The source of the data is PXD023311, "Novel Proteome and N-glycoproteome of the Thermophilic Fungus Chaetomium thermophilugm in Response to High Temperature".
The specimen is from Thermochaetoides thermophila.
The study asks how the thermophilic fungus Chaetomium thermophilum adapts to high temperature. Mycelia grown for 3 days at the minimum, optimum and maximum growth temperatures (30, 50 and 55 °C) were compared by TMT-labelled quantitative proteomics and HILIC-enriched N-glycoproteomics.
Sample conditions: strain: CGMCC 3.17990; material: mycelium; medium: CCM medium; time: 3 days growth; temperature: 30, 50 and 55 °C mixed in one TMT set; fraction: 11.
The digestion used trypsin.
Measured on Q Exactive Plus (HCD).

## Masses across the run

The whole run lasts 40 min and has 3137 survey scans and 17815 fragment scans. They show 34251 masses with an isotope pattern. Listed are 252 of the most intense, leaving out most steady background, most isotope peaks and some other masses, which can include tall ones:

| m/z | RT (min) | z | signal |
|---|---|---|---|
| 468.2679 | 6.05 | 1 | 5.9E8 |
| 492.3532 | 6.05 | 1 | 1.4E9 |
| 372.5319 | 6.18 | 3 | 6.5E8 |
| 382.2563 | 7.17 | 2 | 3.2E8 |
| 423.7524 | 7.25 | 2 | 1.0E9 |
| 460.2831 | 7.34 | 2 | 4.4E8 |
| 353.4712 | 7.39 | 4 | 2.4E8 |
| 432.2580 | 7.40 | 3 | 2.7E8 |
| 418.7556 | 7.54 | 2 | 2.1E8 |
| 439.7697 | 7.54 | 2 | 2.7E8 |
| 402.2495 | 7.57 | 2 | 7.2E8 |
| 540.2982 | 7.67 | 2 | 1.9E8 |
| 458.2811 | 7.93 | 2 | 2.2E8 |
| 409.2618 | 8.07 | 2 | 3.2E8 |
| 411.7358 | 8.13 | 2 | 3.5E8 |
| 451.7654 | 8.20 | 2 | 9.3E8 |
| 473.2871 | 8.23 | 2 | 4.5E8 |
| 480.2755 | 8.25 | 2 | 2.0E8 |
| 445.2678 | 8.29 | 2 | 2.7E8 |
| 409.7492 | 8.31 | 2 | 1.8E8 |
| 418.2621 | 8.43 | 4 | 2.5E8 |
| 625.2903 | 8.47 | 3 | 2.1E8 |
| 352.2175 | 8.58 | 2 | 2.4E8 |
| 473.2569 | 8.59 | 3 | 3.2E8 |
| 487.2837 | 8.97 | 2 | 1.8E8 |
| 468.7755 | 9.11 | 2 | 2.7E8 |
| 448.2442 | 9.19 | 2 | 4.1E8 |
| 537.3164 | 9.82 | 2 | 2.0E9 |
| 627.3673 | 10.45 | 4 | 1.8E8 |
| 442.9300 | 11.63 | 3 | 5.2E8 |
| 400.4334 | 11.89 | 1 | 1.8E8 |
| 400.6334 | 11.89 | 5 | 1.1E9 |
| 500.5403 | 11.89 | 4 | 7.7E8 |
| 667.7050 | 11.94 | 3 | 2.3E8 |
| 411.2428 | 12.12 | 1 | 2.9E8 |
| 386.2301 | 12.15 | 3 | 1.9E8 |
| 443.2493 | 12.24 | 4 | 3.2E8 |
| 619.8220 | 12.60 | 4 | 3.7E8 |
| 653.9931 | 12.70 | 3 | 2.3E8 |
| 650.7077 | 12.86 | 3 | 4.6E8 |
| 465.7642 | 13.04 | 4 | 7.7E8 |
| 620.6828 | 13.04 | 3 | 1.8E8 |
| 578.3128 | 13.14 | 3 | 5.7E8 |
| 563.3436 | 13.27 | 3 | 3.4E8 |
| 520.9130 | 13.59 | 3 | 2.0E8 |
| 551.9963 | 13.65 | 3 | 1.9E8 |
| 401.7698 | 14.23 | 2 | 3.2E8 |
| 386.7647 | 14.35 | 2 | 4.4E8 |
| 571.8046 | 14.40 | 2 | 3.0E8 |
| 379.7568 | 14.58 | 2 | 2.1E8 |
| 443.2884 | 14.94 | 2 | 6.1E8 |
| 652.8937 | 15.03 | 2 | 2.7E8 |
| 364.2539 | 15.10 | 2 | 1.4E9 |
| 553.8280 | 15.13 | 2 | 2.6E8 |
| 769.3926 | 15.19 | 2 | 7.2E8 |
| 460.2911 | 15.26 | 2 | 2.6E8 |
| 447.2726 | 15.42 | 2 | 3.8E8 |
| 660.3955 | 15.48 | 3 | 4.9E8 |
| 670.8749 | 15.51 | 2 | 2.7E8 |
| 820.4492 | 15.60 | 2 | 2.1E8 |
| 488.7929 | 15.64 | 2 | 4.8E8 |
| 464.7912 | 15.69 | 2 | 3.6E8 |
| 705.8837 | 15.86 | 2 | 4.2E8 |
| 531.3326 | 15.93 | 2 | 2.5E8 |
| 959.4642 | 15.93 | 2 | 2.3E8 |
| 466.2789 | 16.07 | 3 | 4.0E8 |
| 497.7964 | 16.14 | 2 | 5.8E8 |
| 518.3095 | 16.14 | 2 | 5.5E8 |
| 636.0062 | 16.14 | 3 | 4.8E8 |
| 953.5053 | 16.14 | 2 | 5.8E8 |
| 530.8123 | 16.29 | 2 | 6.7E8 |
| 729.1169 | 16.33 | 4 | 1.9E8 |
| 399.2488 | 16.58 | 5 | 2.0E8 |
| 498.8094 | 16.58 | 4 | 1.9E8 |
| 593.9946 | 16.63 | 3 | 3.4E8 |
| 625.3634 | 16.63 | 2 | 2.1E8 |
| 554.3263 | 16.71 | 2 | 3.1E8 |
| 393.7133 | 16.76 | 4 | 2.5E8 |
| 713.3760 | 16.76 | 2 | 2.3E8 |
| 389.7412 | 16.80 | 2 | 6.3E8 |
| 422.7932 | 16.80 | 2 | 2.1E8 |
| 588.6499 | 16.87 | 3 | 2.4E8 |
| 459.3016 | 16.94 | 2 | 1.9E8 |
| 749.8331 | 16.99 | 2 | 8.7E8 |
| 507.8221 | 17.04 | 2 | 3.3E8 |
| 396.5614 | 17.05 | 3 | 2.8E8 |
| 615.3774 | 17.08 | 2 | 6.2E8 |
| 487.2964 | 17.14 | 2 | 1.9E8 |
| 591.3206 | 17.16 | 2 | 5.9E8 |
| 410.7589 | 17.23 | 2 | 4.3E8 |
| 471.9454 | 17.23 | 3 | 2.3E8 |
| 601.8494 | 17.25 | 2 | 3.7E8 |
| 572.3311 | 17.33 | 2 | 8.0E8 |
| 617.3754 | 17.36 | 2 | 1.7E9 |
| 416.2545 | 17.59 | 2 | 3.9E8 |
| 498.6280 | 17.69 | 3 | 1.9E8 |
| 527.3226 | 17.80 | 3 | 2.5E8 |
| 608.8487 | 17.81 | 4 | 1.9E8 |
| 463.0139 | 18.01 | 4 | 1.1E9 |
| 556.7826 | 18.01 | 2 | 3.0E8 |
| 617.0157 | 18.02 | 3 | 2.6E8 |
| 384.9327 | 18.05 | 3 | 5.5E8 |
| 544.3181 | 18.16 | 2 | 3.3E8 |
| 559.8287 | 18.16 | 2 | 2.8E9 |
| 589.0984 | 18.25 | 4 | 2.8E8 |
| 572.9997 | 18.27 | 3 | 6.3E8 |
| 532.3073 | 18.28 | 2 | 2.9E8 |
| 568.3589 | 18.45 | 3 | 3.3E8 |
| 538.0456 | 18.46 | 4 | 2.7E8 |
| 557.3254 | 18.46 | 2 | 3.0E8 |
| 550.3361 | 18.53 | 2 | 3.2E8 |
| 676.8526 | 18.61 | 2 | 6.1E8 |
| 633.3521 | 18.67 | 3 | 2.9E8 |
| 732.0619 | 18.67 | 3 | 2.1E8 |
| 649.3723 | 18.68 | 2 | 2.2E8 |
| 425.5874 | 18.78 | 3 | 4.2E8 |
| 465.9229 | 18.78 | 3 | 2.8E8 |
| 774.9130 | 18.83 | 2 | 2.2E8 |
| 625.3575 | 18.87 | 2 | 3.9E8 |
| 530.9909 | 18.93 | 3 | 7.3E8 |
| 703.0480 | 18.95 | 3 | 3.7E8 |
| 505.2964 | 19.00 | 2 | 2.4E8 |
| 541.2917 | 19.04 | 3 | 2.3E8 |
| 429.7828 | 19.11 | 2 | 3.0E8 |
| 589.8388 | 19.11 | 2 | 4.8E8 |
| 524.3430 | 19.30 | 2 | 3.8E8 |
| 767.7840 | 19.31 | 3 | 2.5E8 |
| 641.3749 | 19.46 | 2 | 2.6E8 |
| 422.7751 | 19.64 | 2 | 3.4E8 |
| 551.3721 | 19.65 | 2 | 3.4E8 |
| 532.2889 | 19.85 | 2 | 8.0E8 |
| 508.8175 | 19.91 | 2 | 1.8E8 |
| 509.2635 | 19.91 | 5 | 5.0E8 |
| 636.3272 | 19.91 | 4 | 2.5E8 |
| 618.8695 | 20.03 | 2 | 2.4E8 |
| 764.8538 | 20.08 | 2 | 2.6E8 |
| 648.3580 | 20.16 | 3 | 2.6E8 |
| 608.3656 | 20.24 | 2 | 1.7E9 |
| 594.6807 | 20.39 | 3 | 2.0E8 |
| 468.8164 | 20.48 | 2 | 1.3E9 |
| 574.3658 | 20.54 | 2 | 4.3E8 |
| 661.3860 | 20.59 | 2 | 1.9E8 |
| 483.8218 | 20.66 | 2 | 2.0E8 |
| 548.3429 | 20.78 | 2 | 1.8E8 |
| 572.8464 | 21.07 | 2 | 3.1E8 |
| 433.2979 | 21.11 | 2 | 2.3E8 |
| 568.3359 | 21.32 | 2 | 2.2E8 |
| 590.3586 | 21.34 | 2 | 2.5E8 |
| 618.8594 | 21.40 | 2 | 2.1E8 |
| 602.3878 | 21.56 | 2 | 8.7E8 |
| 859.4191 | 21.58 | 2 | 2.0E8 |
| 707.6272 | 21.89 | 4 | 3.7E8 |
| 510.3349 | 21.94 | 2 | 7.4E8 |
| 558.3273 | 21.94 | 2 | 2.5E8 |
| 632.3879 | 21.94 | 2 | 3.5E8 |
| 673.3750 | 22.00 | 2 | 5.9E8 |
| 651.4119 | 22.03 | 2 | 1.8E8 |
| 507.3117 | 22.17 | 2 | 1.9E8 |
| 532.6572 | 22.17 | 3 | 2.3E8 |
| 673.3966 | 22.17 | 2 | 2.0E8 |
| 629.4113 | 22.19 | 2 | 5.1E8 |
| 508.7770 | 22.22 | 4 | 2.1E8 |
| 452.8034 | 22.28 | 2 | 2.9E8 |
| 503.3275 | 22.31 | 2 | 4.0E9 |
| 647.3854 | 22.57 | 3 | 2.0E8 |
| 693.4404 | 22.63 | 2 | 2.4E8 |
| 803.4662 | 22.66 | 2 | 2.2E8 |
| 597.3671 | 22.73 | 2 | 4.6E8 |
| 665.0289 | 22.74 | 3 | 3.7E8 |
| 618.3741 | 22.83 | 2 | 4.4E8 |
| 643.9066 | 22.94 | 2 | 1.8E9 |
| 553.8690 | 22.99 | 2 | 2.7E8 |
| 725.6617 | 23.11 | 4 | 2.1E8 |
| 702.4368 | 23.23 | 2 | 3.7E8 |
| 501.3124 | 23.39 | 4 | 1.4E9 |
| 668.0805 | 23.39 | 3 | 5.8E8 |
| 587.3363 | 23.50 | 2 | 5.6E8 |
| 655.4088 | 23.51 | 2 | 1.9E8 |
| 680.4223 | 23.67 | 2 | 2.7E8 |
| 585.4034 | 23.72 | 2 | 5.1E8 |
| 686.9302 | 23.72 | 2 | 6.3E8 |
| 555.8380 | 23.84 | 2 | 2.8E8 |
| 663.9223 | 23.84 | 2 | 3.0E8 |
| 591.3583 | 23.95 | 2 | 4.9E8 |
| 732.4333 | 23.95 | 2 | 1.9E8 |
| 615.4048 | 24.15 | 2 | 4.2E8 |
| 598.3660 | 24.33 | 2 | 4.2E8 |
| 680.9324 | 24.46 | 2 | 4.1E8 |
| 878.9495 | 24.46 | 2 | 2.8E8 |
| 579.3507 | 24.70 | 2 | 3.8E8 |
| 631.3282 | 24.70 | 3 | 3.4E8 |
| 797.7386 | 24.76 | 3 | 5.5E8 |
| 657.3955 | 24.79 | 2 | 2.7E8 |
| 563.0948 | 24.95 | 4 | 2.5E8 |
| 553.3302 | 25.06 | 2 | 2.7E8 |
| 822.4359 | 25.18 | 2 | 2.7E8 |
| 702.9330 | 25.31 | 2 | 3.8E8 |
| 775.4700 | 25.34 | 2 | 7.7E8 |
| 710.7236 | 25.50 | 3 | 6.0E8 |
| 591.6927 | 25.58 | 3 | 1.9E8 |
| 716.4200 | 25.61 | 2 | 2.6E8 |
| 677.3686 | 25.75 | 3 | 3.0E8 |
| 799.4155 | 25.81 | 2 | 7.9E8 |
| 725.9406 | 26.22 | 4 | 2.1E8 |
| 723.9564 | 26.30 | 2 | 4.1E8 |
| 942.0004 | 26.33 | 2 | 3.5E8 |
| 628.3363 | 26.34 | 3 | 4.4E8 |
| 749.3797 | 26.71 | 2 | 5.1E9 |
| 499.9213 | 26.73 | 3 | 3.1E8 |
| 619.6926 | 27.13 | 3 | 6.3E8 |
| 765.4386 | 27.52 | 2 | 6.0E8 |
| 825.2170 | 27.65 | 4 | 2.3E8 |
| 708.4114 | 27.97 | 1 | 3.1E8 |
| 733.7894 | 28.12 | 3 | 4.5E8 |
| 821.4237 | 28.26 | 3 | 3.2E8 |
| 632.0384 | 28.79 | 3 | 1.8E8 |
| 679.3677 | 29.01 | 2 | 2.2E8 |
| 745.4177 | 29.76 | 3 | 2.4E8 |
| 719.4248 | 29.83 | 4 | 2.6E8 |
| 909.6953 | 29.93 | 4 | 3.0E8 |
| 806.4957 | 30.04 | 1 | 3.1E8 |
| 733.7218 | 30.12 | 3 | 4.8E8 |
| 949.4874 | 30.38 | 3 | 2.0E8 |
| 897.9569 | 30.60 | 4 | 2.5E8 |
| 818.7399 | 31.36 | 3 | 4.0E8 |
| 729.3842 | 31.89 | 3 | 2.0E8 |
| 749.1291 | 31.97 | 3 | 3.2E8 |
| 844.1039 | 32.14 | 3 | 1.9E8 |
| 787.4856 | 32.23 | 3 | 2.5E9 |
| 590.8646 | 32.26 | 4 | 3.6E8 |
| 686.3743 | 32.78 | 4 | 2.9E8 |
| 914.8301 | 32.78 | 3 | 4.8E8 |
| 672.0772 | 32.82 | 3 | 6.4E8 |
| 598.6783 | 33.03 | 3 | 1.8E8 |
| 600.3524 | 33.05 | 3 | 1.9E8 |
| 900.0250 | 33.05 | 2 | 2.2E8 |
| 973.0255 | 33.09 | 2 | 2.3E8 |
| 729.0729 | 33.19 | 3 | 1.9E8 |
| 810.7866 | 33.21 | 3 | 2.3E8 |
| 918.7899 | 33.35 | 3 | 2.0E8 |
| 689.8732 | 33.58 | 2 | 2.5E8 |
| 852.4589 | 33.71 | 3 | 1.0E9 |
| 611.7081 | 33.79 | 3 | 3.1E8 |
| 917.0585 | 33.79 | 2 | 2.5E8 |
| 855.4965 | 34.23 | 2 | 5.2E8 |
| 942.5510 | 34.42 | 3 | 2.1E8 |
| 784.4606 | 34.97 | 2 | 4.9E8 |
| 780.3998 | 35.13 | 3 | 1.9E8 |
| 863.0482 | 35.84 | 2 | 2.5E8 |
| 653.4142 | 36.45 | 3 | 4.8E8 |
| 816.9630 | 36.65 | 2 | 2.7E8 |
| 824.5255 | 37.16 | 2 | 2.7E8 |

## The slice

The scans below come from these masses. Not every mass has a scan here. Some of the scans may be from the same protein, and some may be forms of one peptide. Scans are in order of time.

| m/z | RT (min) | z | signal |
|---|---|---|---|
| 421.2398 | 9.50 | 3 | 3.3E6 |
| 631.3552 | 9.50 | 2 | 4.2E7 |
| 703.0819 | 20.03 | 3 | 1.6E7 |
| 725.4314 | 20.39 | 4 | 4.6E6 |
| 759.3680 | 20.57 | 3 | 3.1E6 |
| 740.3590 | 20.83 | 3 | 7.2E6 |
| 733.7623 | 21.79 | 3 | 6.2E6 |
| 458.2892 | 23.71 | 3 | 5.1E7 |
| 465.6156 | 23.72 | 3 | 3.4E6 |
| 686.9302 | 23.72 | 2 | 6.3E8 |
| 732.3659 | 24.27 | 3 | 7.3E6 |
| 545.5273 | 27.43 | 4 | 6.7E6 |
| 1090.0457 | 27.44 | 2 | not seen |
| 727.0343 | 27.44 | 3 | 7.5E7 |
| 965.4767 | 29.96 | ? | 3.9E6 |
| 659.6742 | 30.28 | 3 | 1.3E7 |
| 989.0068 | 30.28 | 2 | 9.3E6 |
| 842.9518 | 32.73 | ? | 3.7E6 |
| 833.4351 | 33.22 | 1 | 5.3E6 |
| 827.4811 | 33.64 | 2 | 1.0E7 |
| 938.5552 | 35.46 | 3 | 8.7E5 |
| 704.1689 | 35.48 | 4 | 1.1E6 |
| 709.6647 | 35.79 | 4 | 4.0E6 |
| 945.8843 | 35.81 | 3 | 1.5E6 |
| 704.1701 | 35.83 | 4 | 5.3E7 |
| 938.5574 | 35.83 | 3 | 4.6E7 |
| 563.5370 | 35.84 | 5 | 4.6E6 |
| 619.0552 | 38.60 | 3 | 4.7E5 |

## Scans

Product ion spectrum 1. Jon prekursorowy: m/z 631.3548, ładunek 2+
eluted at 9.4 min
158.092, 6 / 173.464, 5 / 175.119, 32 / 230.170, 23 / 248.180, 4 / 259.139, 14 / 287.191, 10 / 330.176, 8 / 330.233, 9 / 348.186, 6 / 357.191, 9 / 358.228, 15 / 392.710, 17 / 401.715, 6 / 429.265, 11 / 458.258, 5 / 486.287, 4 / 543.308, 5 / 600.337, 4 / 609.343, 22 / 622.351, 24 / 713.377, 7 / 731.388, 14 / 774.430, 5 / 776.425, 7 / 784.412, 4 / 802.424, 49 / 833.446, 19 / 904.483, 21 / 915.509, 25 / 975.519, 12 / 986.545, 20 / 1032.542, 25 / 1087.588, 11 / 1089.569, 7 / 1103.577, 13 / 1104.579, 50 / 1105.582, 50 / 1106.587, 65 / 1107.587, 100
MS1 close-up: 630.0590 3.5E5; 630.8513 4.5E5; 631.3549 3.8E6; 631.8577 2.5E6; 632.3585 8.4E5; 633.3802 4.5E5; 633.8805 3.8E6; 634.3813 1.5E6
First choice: [+229.1629]-GAAGGSTALATR
Assignment confidence: almost certain
Not ruled out: none
Annotation: 158.092 -> y1-NH3+, 175.119 -> y1+, 230.170 -> intact tag, 259.139 -> y2-NH3+, 287.191 -> b1+, 330.176 -> y3-NH3+, 330.233 -> a2+, 358.228 -> b2+, 429.265 -> b3+, 486.287 -> b4+, 543.308 -> b5+, 622.351 -> prec-H2O++, 713.377 -> b7-H2O+, 731.388 -> b7+, 774.430 -> a8+, 776.425 -> y8+, 784.412 -> b8-H2O+, 802.424 -> b8+, 833.446 -> y9+, 904.483 -> y10+, 915.509 -> b9+, 975.519 -> y11+, 986.545 -> b10+, 1087.588 -> b11+

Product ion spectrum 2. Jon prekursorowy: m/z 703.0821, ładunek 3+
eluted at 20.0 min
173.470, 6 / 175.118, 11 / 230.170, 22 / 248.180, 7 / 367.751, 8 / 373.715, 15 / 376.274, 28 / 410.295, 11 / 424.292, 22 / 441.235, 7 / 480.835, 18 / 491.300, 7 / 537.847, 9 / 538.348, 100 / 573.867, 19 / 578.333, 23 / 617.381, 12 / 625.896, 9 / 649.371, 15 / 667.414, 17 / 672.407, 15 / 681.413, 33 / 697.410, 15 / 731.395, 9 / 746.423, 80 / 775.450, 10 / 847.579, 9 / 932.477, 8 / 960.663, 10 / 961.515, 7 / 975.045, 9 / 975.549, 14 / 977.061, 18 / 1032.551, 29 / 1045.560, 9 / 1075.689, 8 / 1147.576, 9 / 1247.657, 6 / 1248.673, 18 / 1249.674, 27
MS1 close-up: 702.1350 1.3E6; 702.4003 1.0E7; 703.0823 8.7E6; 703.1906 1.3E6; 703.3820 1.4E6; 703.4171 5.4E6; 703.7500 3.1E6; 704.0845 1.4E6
First choice: [+229.1629]-K[+229.1629]FIIN[+0.9840]ASQPASDK[+229.1629]
Assignment confidence: almost certain
Not ruled out: none
Annotation: 230.170 -> intact tag, 367.751 -> b2++, 373.715 -> y5++, 376.274 -> y1+, 424.292 -> b3++, 480.835 -> b4++, 491.300 -> y2+, 538.348 -> b5++, 573.867 -> b6++, 578.333 -> y3+, 617.381 -> b7++, 649.371 -> y4+, 672.407 -> b8-H2O++, 681.413 -> b8++, 697.410 -> prec-NH3+++, 746.423 -> y5+, 847.579 -> b3+, 960.663 -> b4+, 961.515 -> y7+, 1032.551 -> y8+, 1075.689 -> b5+, 1147.576 -> y9+

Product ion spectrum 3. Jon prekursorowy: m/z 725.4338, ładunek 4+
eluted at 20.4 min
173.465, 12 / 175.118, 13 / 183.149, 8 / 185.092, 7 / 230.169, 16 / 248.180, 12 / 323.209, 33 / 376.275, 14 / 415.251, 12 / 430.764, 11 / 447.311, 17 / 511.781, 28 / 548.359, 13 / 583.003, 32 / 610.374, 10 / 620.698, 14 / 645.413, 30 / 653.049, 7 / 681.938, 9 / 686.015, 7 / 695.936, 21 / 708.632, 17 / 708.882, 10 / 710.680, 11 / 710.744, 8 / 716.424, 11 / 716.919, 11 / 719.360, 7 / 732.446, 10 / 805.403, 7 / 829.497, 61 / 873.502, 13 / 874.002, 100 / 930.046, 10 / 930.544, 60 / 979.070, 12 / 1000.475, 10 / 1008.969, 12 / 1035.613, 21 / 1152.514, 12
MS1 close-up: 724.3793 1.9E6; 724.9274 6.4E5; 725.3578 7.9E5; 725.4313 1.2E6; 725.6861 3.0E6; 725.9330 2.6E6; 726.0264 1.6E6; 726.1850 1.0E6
First choice: unknown

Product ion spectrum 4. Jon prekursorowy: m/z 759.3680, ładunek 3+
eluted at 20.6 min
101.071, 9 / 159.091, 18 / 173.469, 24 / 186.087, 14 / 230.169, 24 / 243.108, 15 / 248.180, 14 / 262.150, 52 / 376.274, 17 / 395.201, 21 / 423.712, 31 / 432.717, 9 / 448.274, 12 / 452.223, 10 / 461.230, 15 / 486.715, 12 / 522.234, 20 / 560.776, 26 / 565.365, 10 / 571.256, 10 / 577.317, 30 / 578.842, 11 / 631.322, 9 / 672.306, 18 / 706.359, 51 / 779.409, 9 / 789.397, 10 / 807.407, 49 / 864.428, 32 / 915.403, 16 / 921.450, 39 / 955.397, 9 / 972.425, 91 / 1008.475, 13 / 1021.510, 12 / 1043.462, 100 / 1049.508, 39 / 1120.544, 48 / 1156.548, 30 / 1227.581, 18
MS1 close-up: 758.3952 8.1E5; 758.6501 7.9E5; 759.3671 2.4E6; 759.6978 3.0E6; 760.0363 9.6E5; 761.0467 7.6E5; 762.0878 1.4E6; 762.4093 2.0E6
First choice: [+229.1629]-FAEETGGQALAGGWTH[+57.0215]DSR
Assignment confidence: more likely than not
Not ruled out: [+229.1629]-FAEETGGQALAGGWTHD[+57.0215]SR [less likely]
Annotation, assuming the first: 101.071 -> immonium Q, 159.091 -> immonium W, 186.087 -> internal GQ, 230.169 -> intact tag, 243.108 -> internal GGQ, 262.150 -> y2+, 448.274 -> b2+, 486.715 -> y8++, 522.234 -> y9++, 571.256 -> y4+, 577.317 -> b3+, 672.306 -> y5+, 706.359 -> b4+, 779.409 -> a5+, 789.397 -> b5-H2O+, 807.407 -> b5+, 864.428 -> b6+, 915.403 -> y7+, 921.450 -> b7+, 955.397 -> y8-NH3+, 972.425 -> y8+, 1021.510 -> a8+, 1043.462 -> y9+, 1049.508 -> b8+, 1120.544 -> b9+, 1156.548 -> y10+, 1227.581 -> y11+

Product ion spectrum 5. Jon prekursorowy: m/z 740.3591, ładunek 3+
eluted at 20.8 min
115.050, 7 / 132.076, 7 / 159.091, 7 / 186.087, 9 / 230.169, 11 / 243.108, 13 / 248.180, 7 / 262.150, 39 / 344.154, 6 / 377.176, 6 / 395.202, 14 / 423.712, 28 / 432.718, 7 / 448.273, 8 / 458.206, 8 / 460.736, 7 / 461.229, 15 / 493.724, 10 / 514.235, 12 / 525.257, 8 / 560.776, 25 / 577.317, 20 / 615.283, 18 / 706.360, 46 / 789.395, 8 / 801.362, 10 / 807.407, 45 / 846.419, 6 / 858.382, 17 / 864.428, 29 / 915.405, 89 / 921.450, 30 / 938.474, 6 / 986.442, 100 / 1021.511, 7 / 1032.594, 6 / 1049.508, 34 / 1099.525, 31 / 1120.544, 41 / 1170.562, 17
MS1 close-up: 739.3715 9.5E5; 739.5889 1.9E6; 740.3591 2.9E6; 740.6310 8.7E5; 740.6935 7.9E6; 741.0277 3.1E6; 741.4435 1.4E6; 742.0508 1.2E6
First choice: [+229.1629]-FAEETGGQALAGGWTHDSR
Assignment confidence: almost certain
Not ruled out: none
Annotation: 115.050 -> internal GG, 159.091 -> immonium W, 186.087 -> internal GQ, 230.169 -> intact tag, 243.108 -> internal GGQ, 262.150 -> y2+, 344.154 -> internal TGGQ, 377.176 -> y3+, 448.273 -> b2+, 458.206 -> y8++, 493.724 -> y9++, 514.235 -> y4+, 577.317 -> b3+, 615.283 -> y5+, 706.360 -> b4+, 789.395 -> b5-H2O+, 801.362 -> y6+, 807.407 -> b5+, 846.419 -> b6-H2O+, 858.382 -> y7+, 864.428 -> b6+, 915.405 -> y8+, 921.450 -> b7+, 986.442 -> y9+, 1021.511 -> a8+, 1049.508 -> b8+, 1099.525 -> y10+, 1120.544 -> b9+, 1170.562 -> y11+

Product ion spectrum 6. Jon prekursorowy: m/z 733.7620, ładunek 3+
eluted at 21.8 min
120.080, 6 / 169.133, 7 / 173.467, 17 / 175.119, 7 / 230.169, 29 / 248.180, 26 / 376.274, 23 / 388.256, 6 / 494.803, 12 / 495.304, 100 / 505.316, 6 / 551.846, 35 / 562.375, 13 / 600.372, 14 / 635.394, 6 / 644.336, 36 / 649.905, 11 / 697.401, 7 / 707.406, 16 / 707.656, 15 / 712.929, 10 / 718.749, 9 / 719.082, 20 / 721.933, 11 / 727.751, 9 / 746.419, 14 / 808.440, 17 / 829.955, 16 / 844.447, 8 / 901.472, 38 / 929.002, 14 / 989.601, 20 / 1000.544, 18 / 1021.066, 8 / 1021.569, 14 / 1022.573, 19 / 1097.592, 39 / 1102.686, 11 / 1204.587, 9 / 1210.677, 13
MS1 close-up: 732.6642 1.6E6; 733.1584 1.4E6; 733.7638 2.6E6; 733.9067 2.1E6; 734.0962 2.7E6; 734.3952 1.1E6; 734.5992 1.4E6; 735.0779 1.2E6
First choice: [+229.1629]-K[+229.1629]STVDLPVGSLPSEVGR
Assignment confidence: almost certain
Not ruled out: none
Annotation: 175.119 -> y1+, 230.169 -> intact tag, 388.256 -> b3++, 495.304 -> b5++, 551.846 -> b6++, 600.372 -> b7++, 644.336 -> y6+, 649.905 -> b8++, 712.929 -> b10-H2O++, 721.933 -> b10++, 844.447 -> y8+, 901.472 -> y9+, 989.601 -> b5+, 1000.544 -> y10+, 1097.592 -> y11+, 1102.686 -> b6+, 1210.677 -> y12+

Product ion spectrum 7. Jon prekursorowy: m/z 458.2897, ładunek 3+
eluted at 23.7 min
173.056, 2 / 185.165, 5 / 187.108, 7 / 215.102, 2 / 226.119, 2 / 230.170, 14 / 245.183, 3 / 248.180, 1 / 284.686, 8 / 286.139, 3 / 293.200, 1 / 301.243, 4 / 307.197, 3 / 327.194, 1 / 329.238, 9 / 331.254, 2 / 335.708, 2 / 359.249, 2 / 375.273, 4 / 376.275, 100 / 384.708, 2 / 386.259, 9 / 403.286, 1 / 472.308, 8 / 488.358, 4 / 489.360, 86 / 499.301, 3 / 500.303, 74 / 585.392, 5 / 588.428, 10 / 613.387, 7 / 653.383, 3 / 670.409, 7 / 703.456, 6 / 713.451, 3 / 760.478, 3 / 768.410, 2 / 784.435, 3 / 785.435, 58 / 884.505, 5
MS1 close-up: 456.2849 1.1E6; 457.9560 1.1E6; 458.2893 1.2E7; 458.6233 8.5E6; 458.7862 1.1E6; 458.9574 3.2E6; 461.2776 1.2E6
First choice: [+229.1629]-VGNLGDVIK[+229.1629]
Assignment confidence: almost certain
Not ruled out: none
Annotation: 173.056 -> internal GD, 187.108 -> internal DV-CO, 215.102 -> internal DV, 230.170 -> intact tag, 245.183 -> y2++, 286.139 -> internal LGD, 301.243 -> a1+, 329.238 -> b1+, 359.249 -> y1-NH3+, 376.275 -> y1+, 386.259 -> b2+, 472.308 -> a3+, 489.360 -> y2+, 500.303 -> b3+, 585.392 -> a4+, 588.428 -> y3+, 613.387 -> b4+, 653.383 -> b5-NH3+, 670.409 -> b5+, 703.456 -> y4+, 760.478 -> y5+, 768.410 -> b6-NH3+, 785.435 -> b6+, 884.505 -> b7+

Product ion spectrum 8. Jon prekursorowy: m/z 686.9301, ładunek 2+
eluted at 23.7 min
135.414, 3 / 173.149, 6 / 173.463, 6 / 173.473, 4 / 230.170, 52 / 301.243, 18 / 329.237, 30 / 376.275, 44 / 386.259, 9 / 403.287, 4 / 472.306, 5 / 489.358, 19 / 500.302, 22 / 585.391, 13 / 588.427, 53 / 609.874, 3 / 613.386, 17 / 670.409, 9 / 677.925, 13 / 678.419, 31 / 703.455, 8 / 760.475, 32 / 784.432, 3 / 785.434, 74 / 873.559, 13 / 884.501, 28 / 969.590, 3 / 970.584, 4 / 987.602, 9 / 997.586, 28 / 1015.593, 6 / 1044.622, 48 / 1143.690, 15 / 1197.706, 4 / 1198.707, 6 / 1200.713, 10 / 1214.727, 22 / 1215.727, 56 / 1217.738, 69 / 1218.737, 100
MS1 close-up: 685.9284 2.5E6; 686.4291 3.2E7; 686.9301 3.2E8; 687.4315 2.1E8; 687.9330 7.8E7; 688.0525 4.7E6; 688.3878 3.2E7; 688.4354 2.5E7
The same neutral mass as scan 7, in a different charge state and at about the same time. The peaks in common include scan 7's b5+, b6+, b7+, y1+, y2+, y3+, y4+ and y5+.
First choice: [+229.1629]-VGNLGDVIK[+229.1629]
Assignment confidence: almost certain
Not ruled out: none
Annotation: 230.170 -> intact tag, 301.243 -> a1+, 329.237 -> b1+, 376.275 -> y1+, 386.259 -> b2+, 472.306 -> a3+, 489.358 -> y2+, 500.302 -> b3+, 585.391 -> a4+, 588.427 -> y3+, 613.386 -> b4+, 670.409 -> b5+, 677.925 -> prec-H2O++, 678.419 -> prec-NH3++, 703.455 -> y4+, 760.475 -> y5+, 785.434 -> b6+, 873.559 -> y6+, 884.501 -> b7+, 969.590 -> y7-H2O+, 970.584 -> y7-NH3+, 987.602 -> y7+, 997.586 -> b8+, 1044.622 -> y8+

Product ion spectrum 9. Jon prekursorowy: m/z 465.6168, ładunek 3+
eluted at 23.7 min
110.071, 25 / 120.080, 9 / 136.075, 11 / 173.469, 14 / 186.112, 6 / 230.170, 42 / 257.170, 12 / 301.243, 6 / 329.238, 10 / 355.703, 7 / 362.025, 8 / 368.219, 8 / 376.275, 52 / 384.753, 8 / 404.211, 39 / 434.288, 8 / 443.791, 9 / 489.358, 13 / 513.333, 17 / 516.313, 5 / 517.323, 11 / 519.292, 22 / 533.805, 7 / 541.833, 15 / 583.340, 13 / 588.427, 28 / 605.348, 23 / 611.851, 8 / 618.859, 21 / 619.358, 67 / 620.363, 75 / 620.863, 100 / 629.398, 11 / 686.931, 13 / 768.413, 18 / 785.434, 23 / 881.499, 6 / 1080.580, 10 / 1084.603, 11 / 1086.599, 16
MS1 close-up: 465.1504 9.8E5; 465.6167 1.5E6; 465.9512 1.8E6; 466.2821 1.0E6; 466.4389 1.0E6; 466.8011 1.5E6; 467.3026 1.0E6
First choice: [+229.1629]-VGNLGDVIK[+229.1629] with a sodium ion in place of a proton (+21.982 Da) (unlocalised)
Assignment confidence: about even
Not ruled out: none
Annotation: 230.170 -> intact tag, 301.243 -> a1+, 329.238 -> b1+, 376.275 -> y1+, 489.358 -> y2+, 533.805 -> y8++, 588.427 -> y3+

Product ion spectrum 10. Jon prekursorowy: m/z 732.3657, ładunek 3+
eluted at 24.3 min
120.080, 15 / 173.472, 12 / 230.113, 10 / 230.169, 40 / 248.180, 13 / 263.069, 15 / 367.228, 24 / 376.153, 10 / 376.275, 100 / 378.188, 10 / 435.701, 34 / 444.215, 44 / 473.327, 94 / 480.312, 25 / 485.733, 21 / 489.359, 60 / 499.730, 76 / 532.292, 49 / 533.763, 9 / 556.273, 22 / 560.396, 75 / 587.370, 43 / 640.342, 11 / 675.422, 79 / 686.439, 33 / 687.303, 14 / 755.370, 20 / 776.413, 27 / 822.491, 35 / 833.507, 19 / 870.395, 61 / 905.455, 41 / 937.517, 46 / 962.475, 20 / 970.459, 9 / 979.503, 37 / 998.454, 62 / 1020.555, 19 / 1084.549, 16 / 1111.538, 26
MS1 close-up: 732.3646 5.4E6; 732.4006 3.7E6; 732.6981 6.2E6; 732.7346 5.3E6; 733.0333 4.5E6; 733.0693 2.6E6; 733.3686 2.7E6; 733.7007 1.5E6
First choice: [+229.1629]-HIC[+57.0215]DDQLM[+15.9949]DFDALK[+229.1629]
Assignment confidence: almost certain
Not ruled out: none
Annotation: 120.080 -> immonium F, 230.169 -> intact tag, 263.069 -> internal M[+15.9949]D, 367.228 -> b1+, 376.153 -> internal LM[+15.9949]D, 376.275 -> y1+, 378.188 -> b4++, 435.701 -> b5++, 480.312 -> b2+, 489.359 -> y2+, 499.730 -> b6++, 556.273 -> b7++, 560.396 -> y3+, 640.342 -> b3+, 675.422 -> y4+, 687.303 -> b9++, 755.370 -> b4+, 822.491 -> y5+, 870.395 -> b5+, 937.517 -> y6+, 970.459 -> a6+, 998.454 -> b6+, 1020.555 -> y7-CH4SO+, 1084.549 -> y7+, 1111.538 -> b7+

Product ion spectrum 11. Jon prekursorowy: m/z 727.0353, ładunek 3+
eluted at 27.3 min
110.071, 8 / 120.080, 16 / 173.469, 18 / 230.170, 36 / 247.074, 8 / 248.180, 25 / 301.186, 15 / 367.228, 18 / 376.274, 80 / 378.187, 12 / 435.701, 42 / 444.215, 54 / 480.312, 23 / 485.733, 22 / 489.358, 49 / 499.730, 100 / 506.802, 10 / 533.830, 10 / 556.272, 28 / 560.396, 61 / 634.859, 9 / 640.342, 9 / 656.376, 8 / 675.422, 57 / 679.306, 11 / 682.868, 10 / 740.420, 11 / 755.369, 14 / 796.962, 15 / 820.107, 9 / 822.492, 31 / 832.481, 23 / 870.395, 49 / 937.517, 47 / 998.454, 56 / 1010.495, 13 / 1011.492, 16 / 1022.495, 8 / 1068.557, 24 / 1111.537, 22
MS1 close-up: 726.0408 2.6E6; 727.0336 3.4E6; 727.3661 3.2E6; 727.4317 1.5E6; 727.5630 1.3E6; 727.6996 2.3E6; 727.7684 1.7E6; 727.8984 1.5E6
Against scan 10, this peptide measures about 15.99 Da lighter. The peaks in common include scan 10's b7+, b7++, y1+, y2+, y3+, y4+, y5+ and y6+. Shifted by that mass, divided by the ion's charge: scan 10's b9++ to 679.306, y7+ to 1068.557.
First choice: [+229.1629]-HIC[+57.0215]DDQLMDFDALK[+229.1629]
Assignment confidence: almost certain
Not ruled out: none
Annotation: 110.071 -> immonium H, 120.080 -> immonium F, 230.170 -> intact tag, 247.074 -> internal MD, 367.228 -> b1+, 376.274 -> y1+, 378.187 -> b4++, 435.701 -> b5++, 480.312 -> b2+, 489.358 -> y2+, 499.730 -> b6++, 556.272 -> b7++, 560.396 -> y3+, 640.342 -> b3+, 675.422 -> y4+, 679.306 -> b9++, 755.369 -> b4+, 822.492 -> y5+, 870.395 -> b5+, 937.517 -> y6+, 998.454 -> b6+, 1068.557 -> y7+, 1111.537 -> b7+

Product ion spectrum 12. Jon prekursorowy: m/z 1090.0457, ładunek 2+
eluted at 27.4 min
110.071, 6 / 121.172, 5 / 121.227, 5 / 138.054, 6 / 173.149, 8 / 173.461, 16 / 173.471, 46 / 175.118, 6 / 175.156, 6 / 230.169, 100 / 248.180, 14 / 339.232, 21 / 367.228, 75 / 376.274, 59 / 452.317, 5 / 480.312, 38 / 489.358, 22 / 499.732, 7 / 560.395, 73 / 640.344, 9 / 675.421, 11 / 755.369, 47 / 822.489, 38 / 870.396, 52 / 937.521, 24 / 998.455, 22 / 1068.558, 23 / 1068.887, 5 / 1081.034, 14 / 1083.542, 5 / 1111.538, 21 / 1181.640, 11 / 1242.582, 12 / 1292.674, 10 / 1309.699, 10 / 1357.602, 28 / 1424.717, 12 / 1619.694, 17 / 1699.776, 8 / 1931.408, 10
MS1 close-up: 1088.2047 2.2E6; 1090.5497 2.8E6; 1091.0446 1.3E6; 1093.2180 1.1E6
Same neutral mass as scan 11, at another charge and at about the same time. The peaks in common include that scan's b7+, y1+, y2+, y3+, y4+, y5+, y6+ and y7+.
First choice: [+229.1629]-HIC[+57.0215]DDQLMDFDALK[+229.1629]
Assignment confidence: almost certain
Not ruled out: none
Annotation: 110.071 -> immonium H, 230.169 -> intact tag, 339.232 -> a1+, 367.228 -> b1+, 376.274 -> y1+, 452.317 -> a2+, 480.312 -> b2+, 489.358 -> y2+, 560.395 -> y3+, 640.344 -> b3+, 675.421 -> y4+, 755.369 -> b4+, 822.489 -> y5+, 870.396 -> b5+, 937.521 -> y6+, 998.455 -> b6+, 1068.558 -> y7+, 1081.034 -> prec-H2O++, 1083.542 -> a7+, 1111.538 -> b7+, 1181.640 -> y8+, 1242.582 -> b8+, 1292.674 -> y9-NH3+, 1309.699 -> y9+, 1357.602 -> b9+, 1424.717 -> y10+, 1619.694 -> b11+, 1699.776 -> y12+

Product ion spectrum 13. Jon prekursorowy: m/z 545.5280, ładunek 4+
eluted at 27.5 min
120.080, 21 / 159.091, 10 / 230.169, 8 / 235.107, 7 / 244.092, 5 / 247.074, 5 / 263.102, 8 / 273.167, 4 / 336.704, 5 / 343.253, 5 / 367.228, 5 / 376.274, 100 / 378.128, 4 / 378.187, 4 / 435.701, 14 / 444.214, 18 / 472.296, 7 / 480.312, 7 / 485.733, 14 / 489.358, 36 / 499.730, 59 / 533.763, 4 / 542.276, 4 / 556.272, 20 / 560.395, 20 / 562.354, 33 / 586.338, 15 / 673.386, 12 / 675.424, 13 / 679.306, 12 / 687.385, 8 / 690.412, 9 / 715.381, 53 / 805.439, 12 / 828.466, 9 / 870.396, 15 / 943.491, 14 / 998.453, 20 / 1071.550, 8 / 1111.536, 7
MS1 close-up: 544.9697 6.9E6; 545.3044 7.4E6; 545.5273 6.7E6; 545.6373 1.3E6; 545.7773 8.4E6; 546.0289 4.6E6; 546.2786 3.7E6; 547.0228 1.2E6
The same neutral mass as scan 11, in a different charge state and at about the same time. Shared peaks include scan 11's b6++, b7+, b7++, b9++, y1+, y2+, y3+ and y4+.
First choice: [+229.1629]-HIC[+57.0215]DDQLMDFDALK[+229.1629]
Assignment confidence: almost certain
Not ruled out: none
Annotation: 120.080 -> immonium F, 230.169 -> intact tag, 235.107 -> internal DF-CO, 244.092 -> internal DQ, 247.074 -> internal MD, 263.102 -> internal DF, 367.228 -> b1+, 376.274 -> y1+, 378.128 -> internal DFD, 378.187 -> b4++, 435.701 -> b5++, 480.312 -> b2+, 489.358 -> y2+, 499.730 -> b6++, 556.272 -> b7++, 560.395 -> y3+, 675.424 -> y4+, 679.306 -> b9++, 870.396 -> b5+, 998.453 -> b6+, 1111.536 -> b7+
Looks chimeric with: [+229.1629]-IENELDQWK[+229.1629]/3 at m/z 544.97, with 472.296 -> b2+, 562.354 -> y2+, 586.338 -> b3+, 690.412 -> y3+, 715.381 -> b4+, 805.439 -> y4+, 828.466 -> b5+, 943.491 -> b6+, 1071.550 -> b7+

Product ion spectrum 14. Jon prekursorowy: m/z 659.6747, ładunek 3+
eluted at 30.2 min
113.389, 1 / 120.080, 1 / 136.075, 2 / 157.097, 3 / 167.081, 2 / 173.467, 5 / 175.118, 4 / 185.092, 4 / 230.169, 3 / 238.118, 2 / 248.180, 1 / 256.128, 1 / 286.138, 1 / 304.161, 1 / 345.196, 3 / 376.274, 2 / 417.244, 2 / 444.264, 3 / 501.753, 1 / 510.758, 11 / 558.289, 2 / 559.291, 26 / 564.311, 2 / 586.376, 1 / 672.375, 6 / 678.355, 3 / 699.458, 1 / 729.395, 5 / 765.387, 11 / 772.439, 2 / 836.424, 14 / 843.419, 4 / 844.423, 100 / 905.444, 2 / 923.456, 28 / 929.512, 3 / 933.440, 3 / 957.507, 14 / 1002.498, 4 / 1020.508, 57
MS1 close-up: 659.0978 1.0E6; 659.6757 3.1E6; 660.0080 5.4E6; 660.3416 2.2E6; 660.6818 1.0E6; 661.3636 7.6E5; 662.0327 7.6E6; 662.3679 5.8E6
First choice: [+229.1629]-DVDIGDIPSASNFLER
Assignment confidence: almost certain
Not ruled out: none
Annotation: 120.080 -> immonium F, 157.097 -> internal PS-CO, 167.081 -> internal PS-H2O, 175.118 -> y1+, 185.092 -> internal PS, 230.169 -> intact tag, 238.118 -> internal PSA-H2O, 256.128 -> internal PSA, 286.138 -> internal DIG, 304.161 -> y2+, 345.196 -> b1+, 417.244 -> y3+, 444.264 -> b2+, 501.753 -> y9-H2O++, 510.758 -> y9++, 558.289 -> y10-H2O++, 559.291 -> b3+, 564.311 -> y4+, 672.375 -> b4+, 678.355 -> y5+, 729.395 -> b5+, 765.387 -> y6+, 836.424 -> y7+, 844.423 -> b6+, 905.444 -> y8-H2O+, 923.456 -> y8+, 929.512 -> a7+, 957.507 -> b7+, 1002.498 -> y9-H2O+, 1020.508 -> y9+

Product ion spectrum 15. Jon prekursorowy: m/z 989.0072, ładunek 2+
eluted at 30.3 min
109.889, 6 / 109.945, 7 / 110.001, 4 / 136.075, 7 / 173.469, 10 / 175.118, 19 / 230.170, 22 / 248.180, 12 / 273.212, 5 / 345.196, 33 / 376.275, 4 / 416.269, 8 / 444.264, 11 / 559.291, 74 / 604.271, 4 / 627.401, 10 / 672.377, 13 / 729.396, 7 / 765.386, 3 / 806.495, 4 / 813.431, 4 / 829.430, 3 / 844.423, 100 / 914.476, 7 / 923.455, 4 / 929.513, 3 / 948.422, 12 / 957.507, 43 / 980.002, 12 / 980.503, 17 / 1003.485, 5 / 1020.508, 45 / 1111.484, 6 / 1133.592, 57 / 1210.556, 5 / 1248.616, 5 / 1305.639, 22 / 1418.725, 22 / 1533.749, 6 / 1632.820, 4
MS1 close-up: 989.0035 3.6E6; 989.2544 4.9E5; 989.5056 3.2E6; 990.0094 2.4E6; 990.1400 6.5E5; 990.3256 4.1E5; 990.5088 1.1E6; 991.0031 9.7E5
Same neutral mass as scan 14, in a different charge state and at about the same time. The peaks in common include that scan's b4+, b5+, b6+, b7+, y1+, y6+, y8+ and y9+.
First choice: [+229.1629]-DVDIGDIPSASNFLER
Assignment confidence: almost certain
Not ruled out: none
Annotation: 175.118 -> y1+, 230.170 -> intact tag, 345.196 -> b1+, 416.269 -> a2+, 444.264 -> b2+, 559.291 -> b3+, 604.271 -> internal PSASNF, 672.377 -> b4+, 729.396 -> b5+, 765.386 -> y6+, 844.423 -> b6+, 923.455 -> y8+, 929.513 -> a7+, 957.507 -> b7+, 980.002 -> prec-H2O++, 980.503 -> prec-NH3++, 1003.485 -> y9-NH3+, 1020.508 -> y9+, 1133.592 -> y10+, 1248.616 -> y11+, 1305.639 -> y12+, 1418.725 -> y13+, 1533.749 -> y14+, 1632.820 -> y15+

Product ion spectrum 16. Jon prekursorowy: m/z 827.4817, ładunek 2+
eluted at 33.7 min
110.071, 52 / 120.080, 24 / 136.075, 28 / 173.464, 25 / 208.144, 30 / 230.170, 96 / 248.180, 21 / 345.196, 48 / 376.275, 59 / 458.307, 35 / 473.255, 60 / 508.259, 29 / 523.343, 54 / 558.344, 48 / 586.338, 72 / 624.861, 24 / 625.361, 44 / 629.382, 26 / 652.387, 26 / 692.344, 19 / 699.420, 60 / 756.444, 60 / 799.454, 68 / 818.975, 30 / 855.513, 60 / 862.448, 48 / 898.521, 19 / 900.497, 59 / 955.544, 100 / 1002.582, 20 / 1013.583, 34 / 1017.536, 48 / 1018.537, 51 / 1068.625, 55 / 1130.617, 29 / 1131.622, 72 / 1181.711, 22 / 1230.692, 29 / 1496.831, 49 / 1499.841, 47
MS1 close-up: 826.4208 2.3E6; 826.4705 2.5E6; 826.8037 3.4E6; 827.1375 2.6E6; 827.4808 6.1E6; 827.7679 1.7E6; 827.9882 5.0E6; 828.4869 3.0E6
First choice: [+229.1629]-DQLLGVFEFK[+229.1629]
Assignment confidence: almost certain
Not ruled out: none
Annotation: 120.080 -> immonium F, 230.170 -> intact tag, 345.196 -> b1+, 376.275 -> y1+, 473.255 -> b2+, 523.343 -> y2+, 558.344 -> a3+, 586.338 -> b3+, 652.387 -> y3+, 699.420 -> b4+, 756.444 -> b5+, 799.454 -> y4+, 818.975 -> prec-NH3++, 855.513 -> b6+, 898.521 -> y5+, 955.544 -> y6+, 1002.582 -> b7+, 1068.625 -> y7+, 1131.622 -> b8+, 1181.711 -> y8+

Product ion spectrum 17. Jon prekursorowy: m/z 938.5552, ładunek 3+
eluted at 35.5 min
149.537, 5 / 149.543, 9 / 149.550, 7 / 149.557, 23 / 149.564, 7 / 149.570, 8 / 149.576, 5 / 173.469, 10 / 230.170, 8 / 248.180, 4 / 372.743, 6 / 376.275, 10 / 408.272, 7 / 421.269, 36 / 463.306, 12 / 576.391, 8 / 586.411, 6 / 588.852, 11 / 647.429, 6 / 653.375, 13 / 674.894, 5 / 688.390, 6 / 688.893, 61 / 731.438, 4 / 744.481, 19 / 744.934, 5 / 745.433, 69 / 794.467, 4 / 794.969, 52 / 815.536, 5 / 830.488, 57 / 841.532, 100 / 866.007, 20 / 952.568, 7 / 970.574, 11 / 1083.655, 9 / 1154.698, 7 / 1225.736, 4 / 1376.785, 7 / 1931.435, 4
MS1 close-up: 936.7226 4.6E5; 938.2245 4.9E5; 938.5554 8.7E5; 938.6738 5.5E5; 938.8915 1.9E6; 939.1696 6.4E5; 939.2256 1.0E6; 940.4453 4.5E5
First choice: [+229.1629]-LK[+229.1629]DVFDEAIVAALEPPALSK[+229.1629]
Assignment confidence: almost certain
Not ruled out: none
Annotation: 230.170 -> intact tag, 372.743 -> y5++, 376.275 -> y1+, 408.272 -> b3++, 421.269 -> y6++, 463.306 -> y2+, 576.391 -> y3+, 588.852 -> b6++, 647.429 -> y4+, 653.375 -> b7++, 688.893 -> b8++, 744.481 -> y5+, 745.433 -> b9++, 794.969 -> b10++, 815.536 -> b3+, 830.488 -> b11++, 841.532 -> y6+, 866.007 -> b12++, 952.568 -> y7-H2O+, 970.574 -> y7+, 1083.655 -> y8+, 1154.698 -> y9+, 1225.736 -> y10+, 1376.785 -> b8+

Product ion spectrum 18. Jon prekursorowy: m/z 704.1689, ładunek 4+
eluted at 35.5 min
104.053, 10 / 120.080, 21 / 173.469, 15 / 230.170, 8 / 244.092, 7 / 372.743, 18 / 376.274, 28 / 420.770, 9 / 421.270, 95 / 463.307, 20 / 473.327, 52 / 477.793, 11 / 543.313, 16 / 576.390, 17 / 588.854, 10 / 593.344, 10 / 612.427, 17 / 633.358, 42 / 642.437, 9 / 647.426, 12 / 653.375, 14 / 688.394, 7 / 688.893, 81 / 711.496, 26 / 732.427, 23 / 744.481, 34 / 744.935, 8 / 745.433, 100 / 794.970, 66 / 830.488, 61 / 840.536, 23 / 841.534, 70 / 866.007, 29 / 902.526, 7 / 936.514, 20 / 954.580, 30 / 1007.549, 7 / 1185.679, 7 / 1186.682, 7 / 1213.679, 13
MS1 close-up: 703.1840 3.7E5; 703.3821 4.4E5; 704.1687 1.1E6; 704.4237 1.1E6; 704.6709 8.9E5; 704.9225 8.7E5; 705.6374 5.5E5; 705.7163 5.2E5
Same neutral mass as scan 17, in a different charge state and at about the same time. The peaks in common include that scan's y1+, y2+, y3+, y4+, y5+, y5++, y6+ and y6++.
First choice: [+229.1629]-LK[+229.1629]DVFDEAIVAALEPPALSK[+229.1629]
Assignment confidence: almost certain
Not ruled out: none
Annotation: 120.080 -> immonium F, 230.170 -> intact tag, 372.743 -> y5++, 376.274 -> y1+, 421.270 -> y6++, 463.307 -> y2+, 576.390 -> y3+, 588.854 -> b6++, 647.426 -> y4+, 653.375 -> b7++, 688.893 -> b8++, 744.481 -> y5+, 745.433 -> b9++, 794.970 -> b10++, 830.488 -> b11++, 841.534 -> y6+, 866.007 -> b12++

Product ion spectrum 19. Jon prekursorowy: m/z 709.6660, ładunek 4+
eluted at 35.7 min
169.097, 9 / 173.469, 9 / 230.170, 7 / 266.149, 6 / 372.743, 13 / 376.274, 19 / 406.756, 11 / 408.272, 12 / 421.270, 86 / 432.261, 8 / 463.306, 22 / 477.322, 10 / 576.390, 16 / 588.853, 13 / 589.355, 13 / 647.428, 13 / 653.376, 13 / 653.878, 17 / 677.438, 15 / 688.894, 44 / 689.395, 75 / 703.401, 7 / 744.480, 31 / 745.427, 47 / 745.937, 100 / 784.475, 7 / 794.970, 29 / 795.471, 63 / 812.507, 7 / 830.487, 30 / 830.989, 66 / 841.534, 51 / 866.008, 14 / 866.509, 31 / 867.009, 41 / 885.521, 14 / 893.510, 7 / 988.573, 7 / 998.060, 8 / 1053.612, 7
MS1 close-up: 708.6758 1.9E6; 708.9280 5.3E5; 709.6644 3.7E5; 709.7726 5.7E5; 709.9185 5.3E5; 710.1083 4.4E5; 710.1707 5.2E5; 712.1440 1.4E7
Against scan 18, the neutral mass is about 21.99 Da heavier. Recurring here: scan 18's y1+, y2+, y3+, y4+, y5+, y5++, y6+ and y6++.
First choice: [+229.1629]-LK[+229.1629]DVFDEAIVAALEPPALSK[+229.1629], carrying a sodium ion in place of a proton (+21.982 Da) at an undetermined site
Assignment confidence: highly likely
Not ruled out: none
Annotation: 169.097 -> internal PA, 230.170 -> intact tag, 266.149 -> internal PPA, 372.743 -> y5++, 376.274 -> y1+, 408.272 -> b3++, 421.270 -> y6++, 463.306 -> y2+, 576.390 -> y3+, 588.853 -> b6++, 589.355 -> b6++ isotope, 647.428 -> y4+, 653.376 -> b7++, 653.878 -> b7++ isotope, 688.894 -> b8++, 744.480 -> y5+, 794.970 -> b10++, 830.487 -> b11++, 841.534 -> y6+, 866.008 -> b12++, 998.060 -> b14++

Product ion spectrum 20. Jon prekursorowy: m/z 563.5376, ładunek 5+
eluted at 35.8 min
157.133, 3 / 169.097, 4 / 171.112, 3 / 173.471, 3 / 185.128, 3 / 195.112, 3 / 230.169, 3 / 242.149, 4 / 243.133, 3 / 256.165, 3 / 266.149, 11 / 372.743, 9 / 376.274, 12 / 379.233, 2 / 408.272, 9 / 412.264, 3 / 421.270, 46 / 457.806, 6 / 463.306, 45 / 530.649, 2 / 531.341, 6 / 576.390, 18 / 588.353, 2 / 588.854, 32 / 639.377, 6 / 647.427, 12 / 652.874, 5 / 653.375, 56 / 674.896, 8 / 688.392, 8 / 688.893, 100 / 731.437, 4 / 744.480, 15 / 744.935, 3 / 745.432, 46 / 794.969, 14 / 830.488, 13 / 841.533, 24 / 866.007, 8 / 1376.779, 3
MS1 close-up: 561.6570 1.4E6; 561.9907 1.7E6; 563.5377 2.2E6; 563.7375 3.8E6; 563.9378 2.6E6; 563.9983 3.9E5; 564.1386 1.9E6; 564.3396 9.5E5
The same neutral mass as scan 18, at another charge and at about the same time. Shared peaks include scan 18's y1+, y2+, y3+, y4+, y5+, y5++, y6+ and y6++.
First choice: [+229.1629]-LK[+229.1629]DVFDEAIVAALEPPALSK[+229.1629]
Assignment confidence: almost certain
Not ruled out: none
Annotation: 157.133 -> internal AI-CO, 169.097 -> internal PA, 171.112 -> internal VA, 185.128 -> internal AI, 195.112 -> internal PP, 230.169 -> intact tag, 242.149 -> internal VAA, 243.133 -> internal LE, 256.165 -> internal AAL, 266.149 -> internal PPA, 372.743 -> y5++, 376.274 -> y1+, 379.233 -> internal PPAL, 408.272 -> b3++, 412.264 -> y6-H2O++, 421.270 -> y6++, 457.806 -> b4++, 463.306 -> y2+, 531.341 -> b5++, 576.390 -> y3+, 588.854 -> b6++, 647.427 -> y4+, 653.375 -> b7++, 688.893 -> b8++, 744.480 -> y5+, 745.432 -> b9++, 794.969 -> b10++, 830.488 -> b11++, 841.533 -> y6+, 866.007 -> b12++, 1376.779 -> b8+

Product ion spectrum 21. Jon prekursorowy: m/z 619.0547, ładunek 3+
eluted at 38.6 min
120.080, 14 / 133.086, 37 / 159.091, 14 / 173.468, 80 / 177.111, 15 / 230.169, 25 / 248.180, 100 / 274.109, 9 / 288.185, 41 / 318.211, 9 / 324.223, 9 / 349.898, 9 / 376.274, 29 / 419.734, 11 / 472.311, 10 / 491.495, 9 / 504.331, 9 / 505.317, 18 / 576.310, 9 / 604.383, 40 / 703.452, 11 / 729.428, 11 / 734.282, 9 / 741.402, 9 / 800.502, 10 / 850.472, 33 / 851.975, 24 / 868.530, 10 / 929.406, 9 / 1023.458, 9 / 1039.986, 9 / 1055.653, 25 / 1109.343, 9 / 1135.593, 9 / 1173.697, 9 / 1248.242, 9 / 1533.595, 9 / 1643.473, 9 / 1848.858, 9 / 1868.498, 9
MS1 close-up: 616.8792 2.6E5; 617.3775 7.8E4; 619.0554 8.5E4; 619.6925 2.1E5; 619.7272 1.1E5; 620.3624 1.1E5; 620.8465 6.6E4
First choice: no peptide assigned

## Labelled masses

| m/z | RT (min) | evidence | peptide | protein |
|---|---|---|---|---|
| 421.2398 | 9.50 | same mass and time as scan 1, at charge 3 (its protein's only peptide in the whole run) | [+229.1629]-GAAGGSTALATR | Uncharacterized protein (G0S6U1) (rests on one peptide) |
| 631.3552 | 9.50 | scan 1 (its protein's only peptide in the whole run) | [+229.1629]-GAAGGSTALATR | Uncharacterized protein (G0S6U1) (rests on one peptide) |
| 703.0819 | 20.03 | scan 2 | [+229.1629]-K[+229.1629]FIIN[+0.9840]ASQPASDK[+229.1629] | 60S ribosomal protein L22-like protein (G0SDS8) |
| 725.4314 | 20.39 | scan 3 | unknown | - |
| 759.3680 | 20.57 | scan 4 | [+229.1629]-FAEETGGQALAGGWTH[+57.0215]DSR (uncertain) | NADH dehydrogenase [ubiquinone] flavoprotein 1, mitochondrial (G0SA46), if the peptide is right |
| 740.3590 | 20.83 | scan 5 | [+229.1629]-FAEETGGQALAGGWTHDSR | NADH dehydrogenase [ubiquinone] flavoprotein 1, mitochondrial (G0SA46) |
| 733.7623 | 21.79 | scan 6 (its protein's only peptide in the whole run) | [+229.1629]-K[+229.1629]STVDLPVGSLPSEVGR | Leucine rich repeat domain-containing protein (G0SHA7) (rests on one peptide) |
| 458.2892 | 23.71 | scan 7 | [+229.1629]-VGNLGDVIK[+229.1629] | 60S ribosomal protein L22-like protein (G0SDS8) |
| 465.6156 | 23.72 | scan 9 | [+229.1629]-VGNLGDVIK[+229.1629] with a sodium ion in place of a proton (+21.982 Da) (unlocalised) (only a guess) | 60S ribosomal protein L22-like protein (G0SDS8), if the peptide is right |
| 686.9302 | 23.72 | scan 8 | [+229.1629]-VGNLGDVIK[+229.1629] | 60S ribosomal protein L22-like protein (G0SDS8) |
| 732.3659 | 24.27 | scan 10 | [+229.1629]-HIC[+57.0215]DDQLM[+15.9949]DFDALK[+229.1629] | NADH dehydrogenase [ubiquinone] flavoprotein 1, mitochondrial (G0SA46) |
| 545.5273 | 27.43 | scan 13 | [+229.1629]-HIC[+57.0215]DDQLMDFDALK[+229.1629] | NADH dehydrogenase [ubiquinone] flavoprotein 1, mitochondrial (G0SA46) |
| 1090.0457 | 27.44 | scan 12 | [+229.1629]-HIC[+57.0215]DDQLMDFDALK[+229.1629] | NADH dehydrogenase [ubiquinone] flavoprotein 1, mitochondrial (G0SA46) |
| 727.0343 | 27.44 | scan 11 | [+229.1629]-HIC[+57.0215]DDQLMDFDALK[+229.1629] | NADH dehydrogenase [ubiquinone] flavoprotein 1, mitochondrial (G0SA46) |
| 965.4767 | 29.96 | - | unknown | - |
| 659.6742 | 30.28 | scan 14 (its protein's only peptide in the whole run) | [+229.1629]-DVDIGDIPSASNFLER | Clathrin light chain (G0SGW5) (rests on one peptide) |
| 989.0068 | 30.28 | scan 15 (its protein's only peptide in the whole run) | [+229.1629]-DVDIGDIPSASNFLER | Clathrin light chain (G0SGW5) (rests on one peptide) |
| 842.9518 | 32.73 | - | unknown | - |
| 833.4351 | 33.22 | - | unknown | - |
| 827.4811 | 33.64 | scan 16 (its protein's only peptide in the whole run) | [+229.1629]-DQLLGVFEFK[+229.1629] | MED18 (rests on one peptide) |
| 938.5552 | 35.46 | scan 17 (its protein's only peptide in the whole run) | [+229.1629]-LK[+229.1629]DVFDEAIVAALEPPALSK[+229.1629] | Cell division control protein 42-like protein (G0SHG7) (rests on one peptide) |
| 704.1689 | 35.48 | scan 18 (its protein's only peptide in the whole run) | [+229.1629]-LK[+229.1629]DVFDEAIVAALEPPALSK[+229.1629] | Cell division control protein 42-like protein (G0SHG7) (rests on one peptide) |
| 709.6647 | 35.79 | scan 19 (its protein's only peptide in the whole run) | [+229.1629]-LK[+229.1629]DVFDEAIVAALEPPALSK[+229.1629] plus a sodium ion in place of a proton (+21.982 Da), site not determined | Cell division control protein 42-like protein (G0SHG7) (rests on one peptide) |
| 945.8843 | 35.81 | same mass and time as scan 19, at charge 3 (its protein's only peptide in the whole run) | [+229.1629]-LK[+229.1629]DVFDEAIVAALEPPALSK[+229.1629] and a sodium ion in place of a proton (+21.982 Da), position not fixed by the fragments | Cell division control protein 42-like protein (G0SHG7) (rests on one peptide) |
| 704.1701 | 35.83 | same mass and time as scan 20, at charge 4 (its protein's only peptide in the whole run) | [+229.1629]-LK[+229.1629]DVFDEAIVAALEPPALSK[+229.1629] | Cell division control protein 42-like protein (G0SHG7) (rests on one peptide) |
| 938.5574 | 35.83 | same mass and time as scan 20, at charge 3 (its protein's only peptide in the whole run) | [+229.1629]-LK[+229.1629]DVFDEAIVAALEPPALSK[+229.1629] | Cell division control protein 42-like protein (G0SHG7) (rests on one peptide) |
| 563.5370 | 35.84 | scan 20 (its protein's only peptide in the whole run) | [+229.1629]-LK[+229.1629]DVFDEAIVAALEPPALSK[+229.1629] | Cell division control protein 42-like protein (G0SHG7) (rests on one peptide) |
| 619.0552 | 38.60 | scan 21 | unknown | - |

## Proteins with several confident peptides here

- Scans 2, 7 and 8: 2 peptides of 60S ribosomal protein L22-like protein (CTHT_0052850, G0SDS8, Chaetomium thermophilum). These scans cover residues 20-32 and 53-61 of its 127 residues. Scan 9 may belong here too.
- Scans 5, 10, 11, 12 and 13: 2 peptides of NADH dehydrogenase [ubiquinone] flavoprotein 1, mitochondrial (CTHT_0040970, G0SA46, Chaetomium thermophilum). These scans cover residues 356-369 and 479-497 of its 507 residues. Scan 4 may belong here too.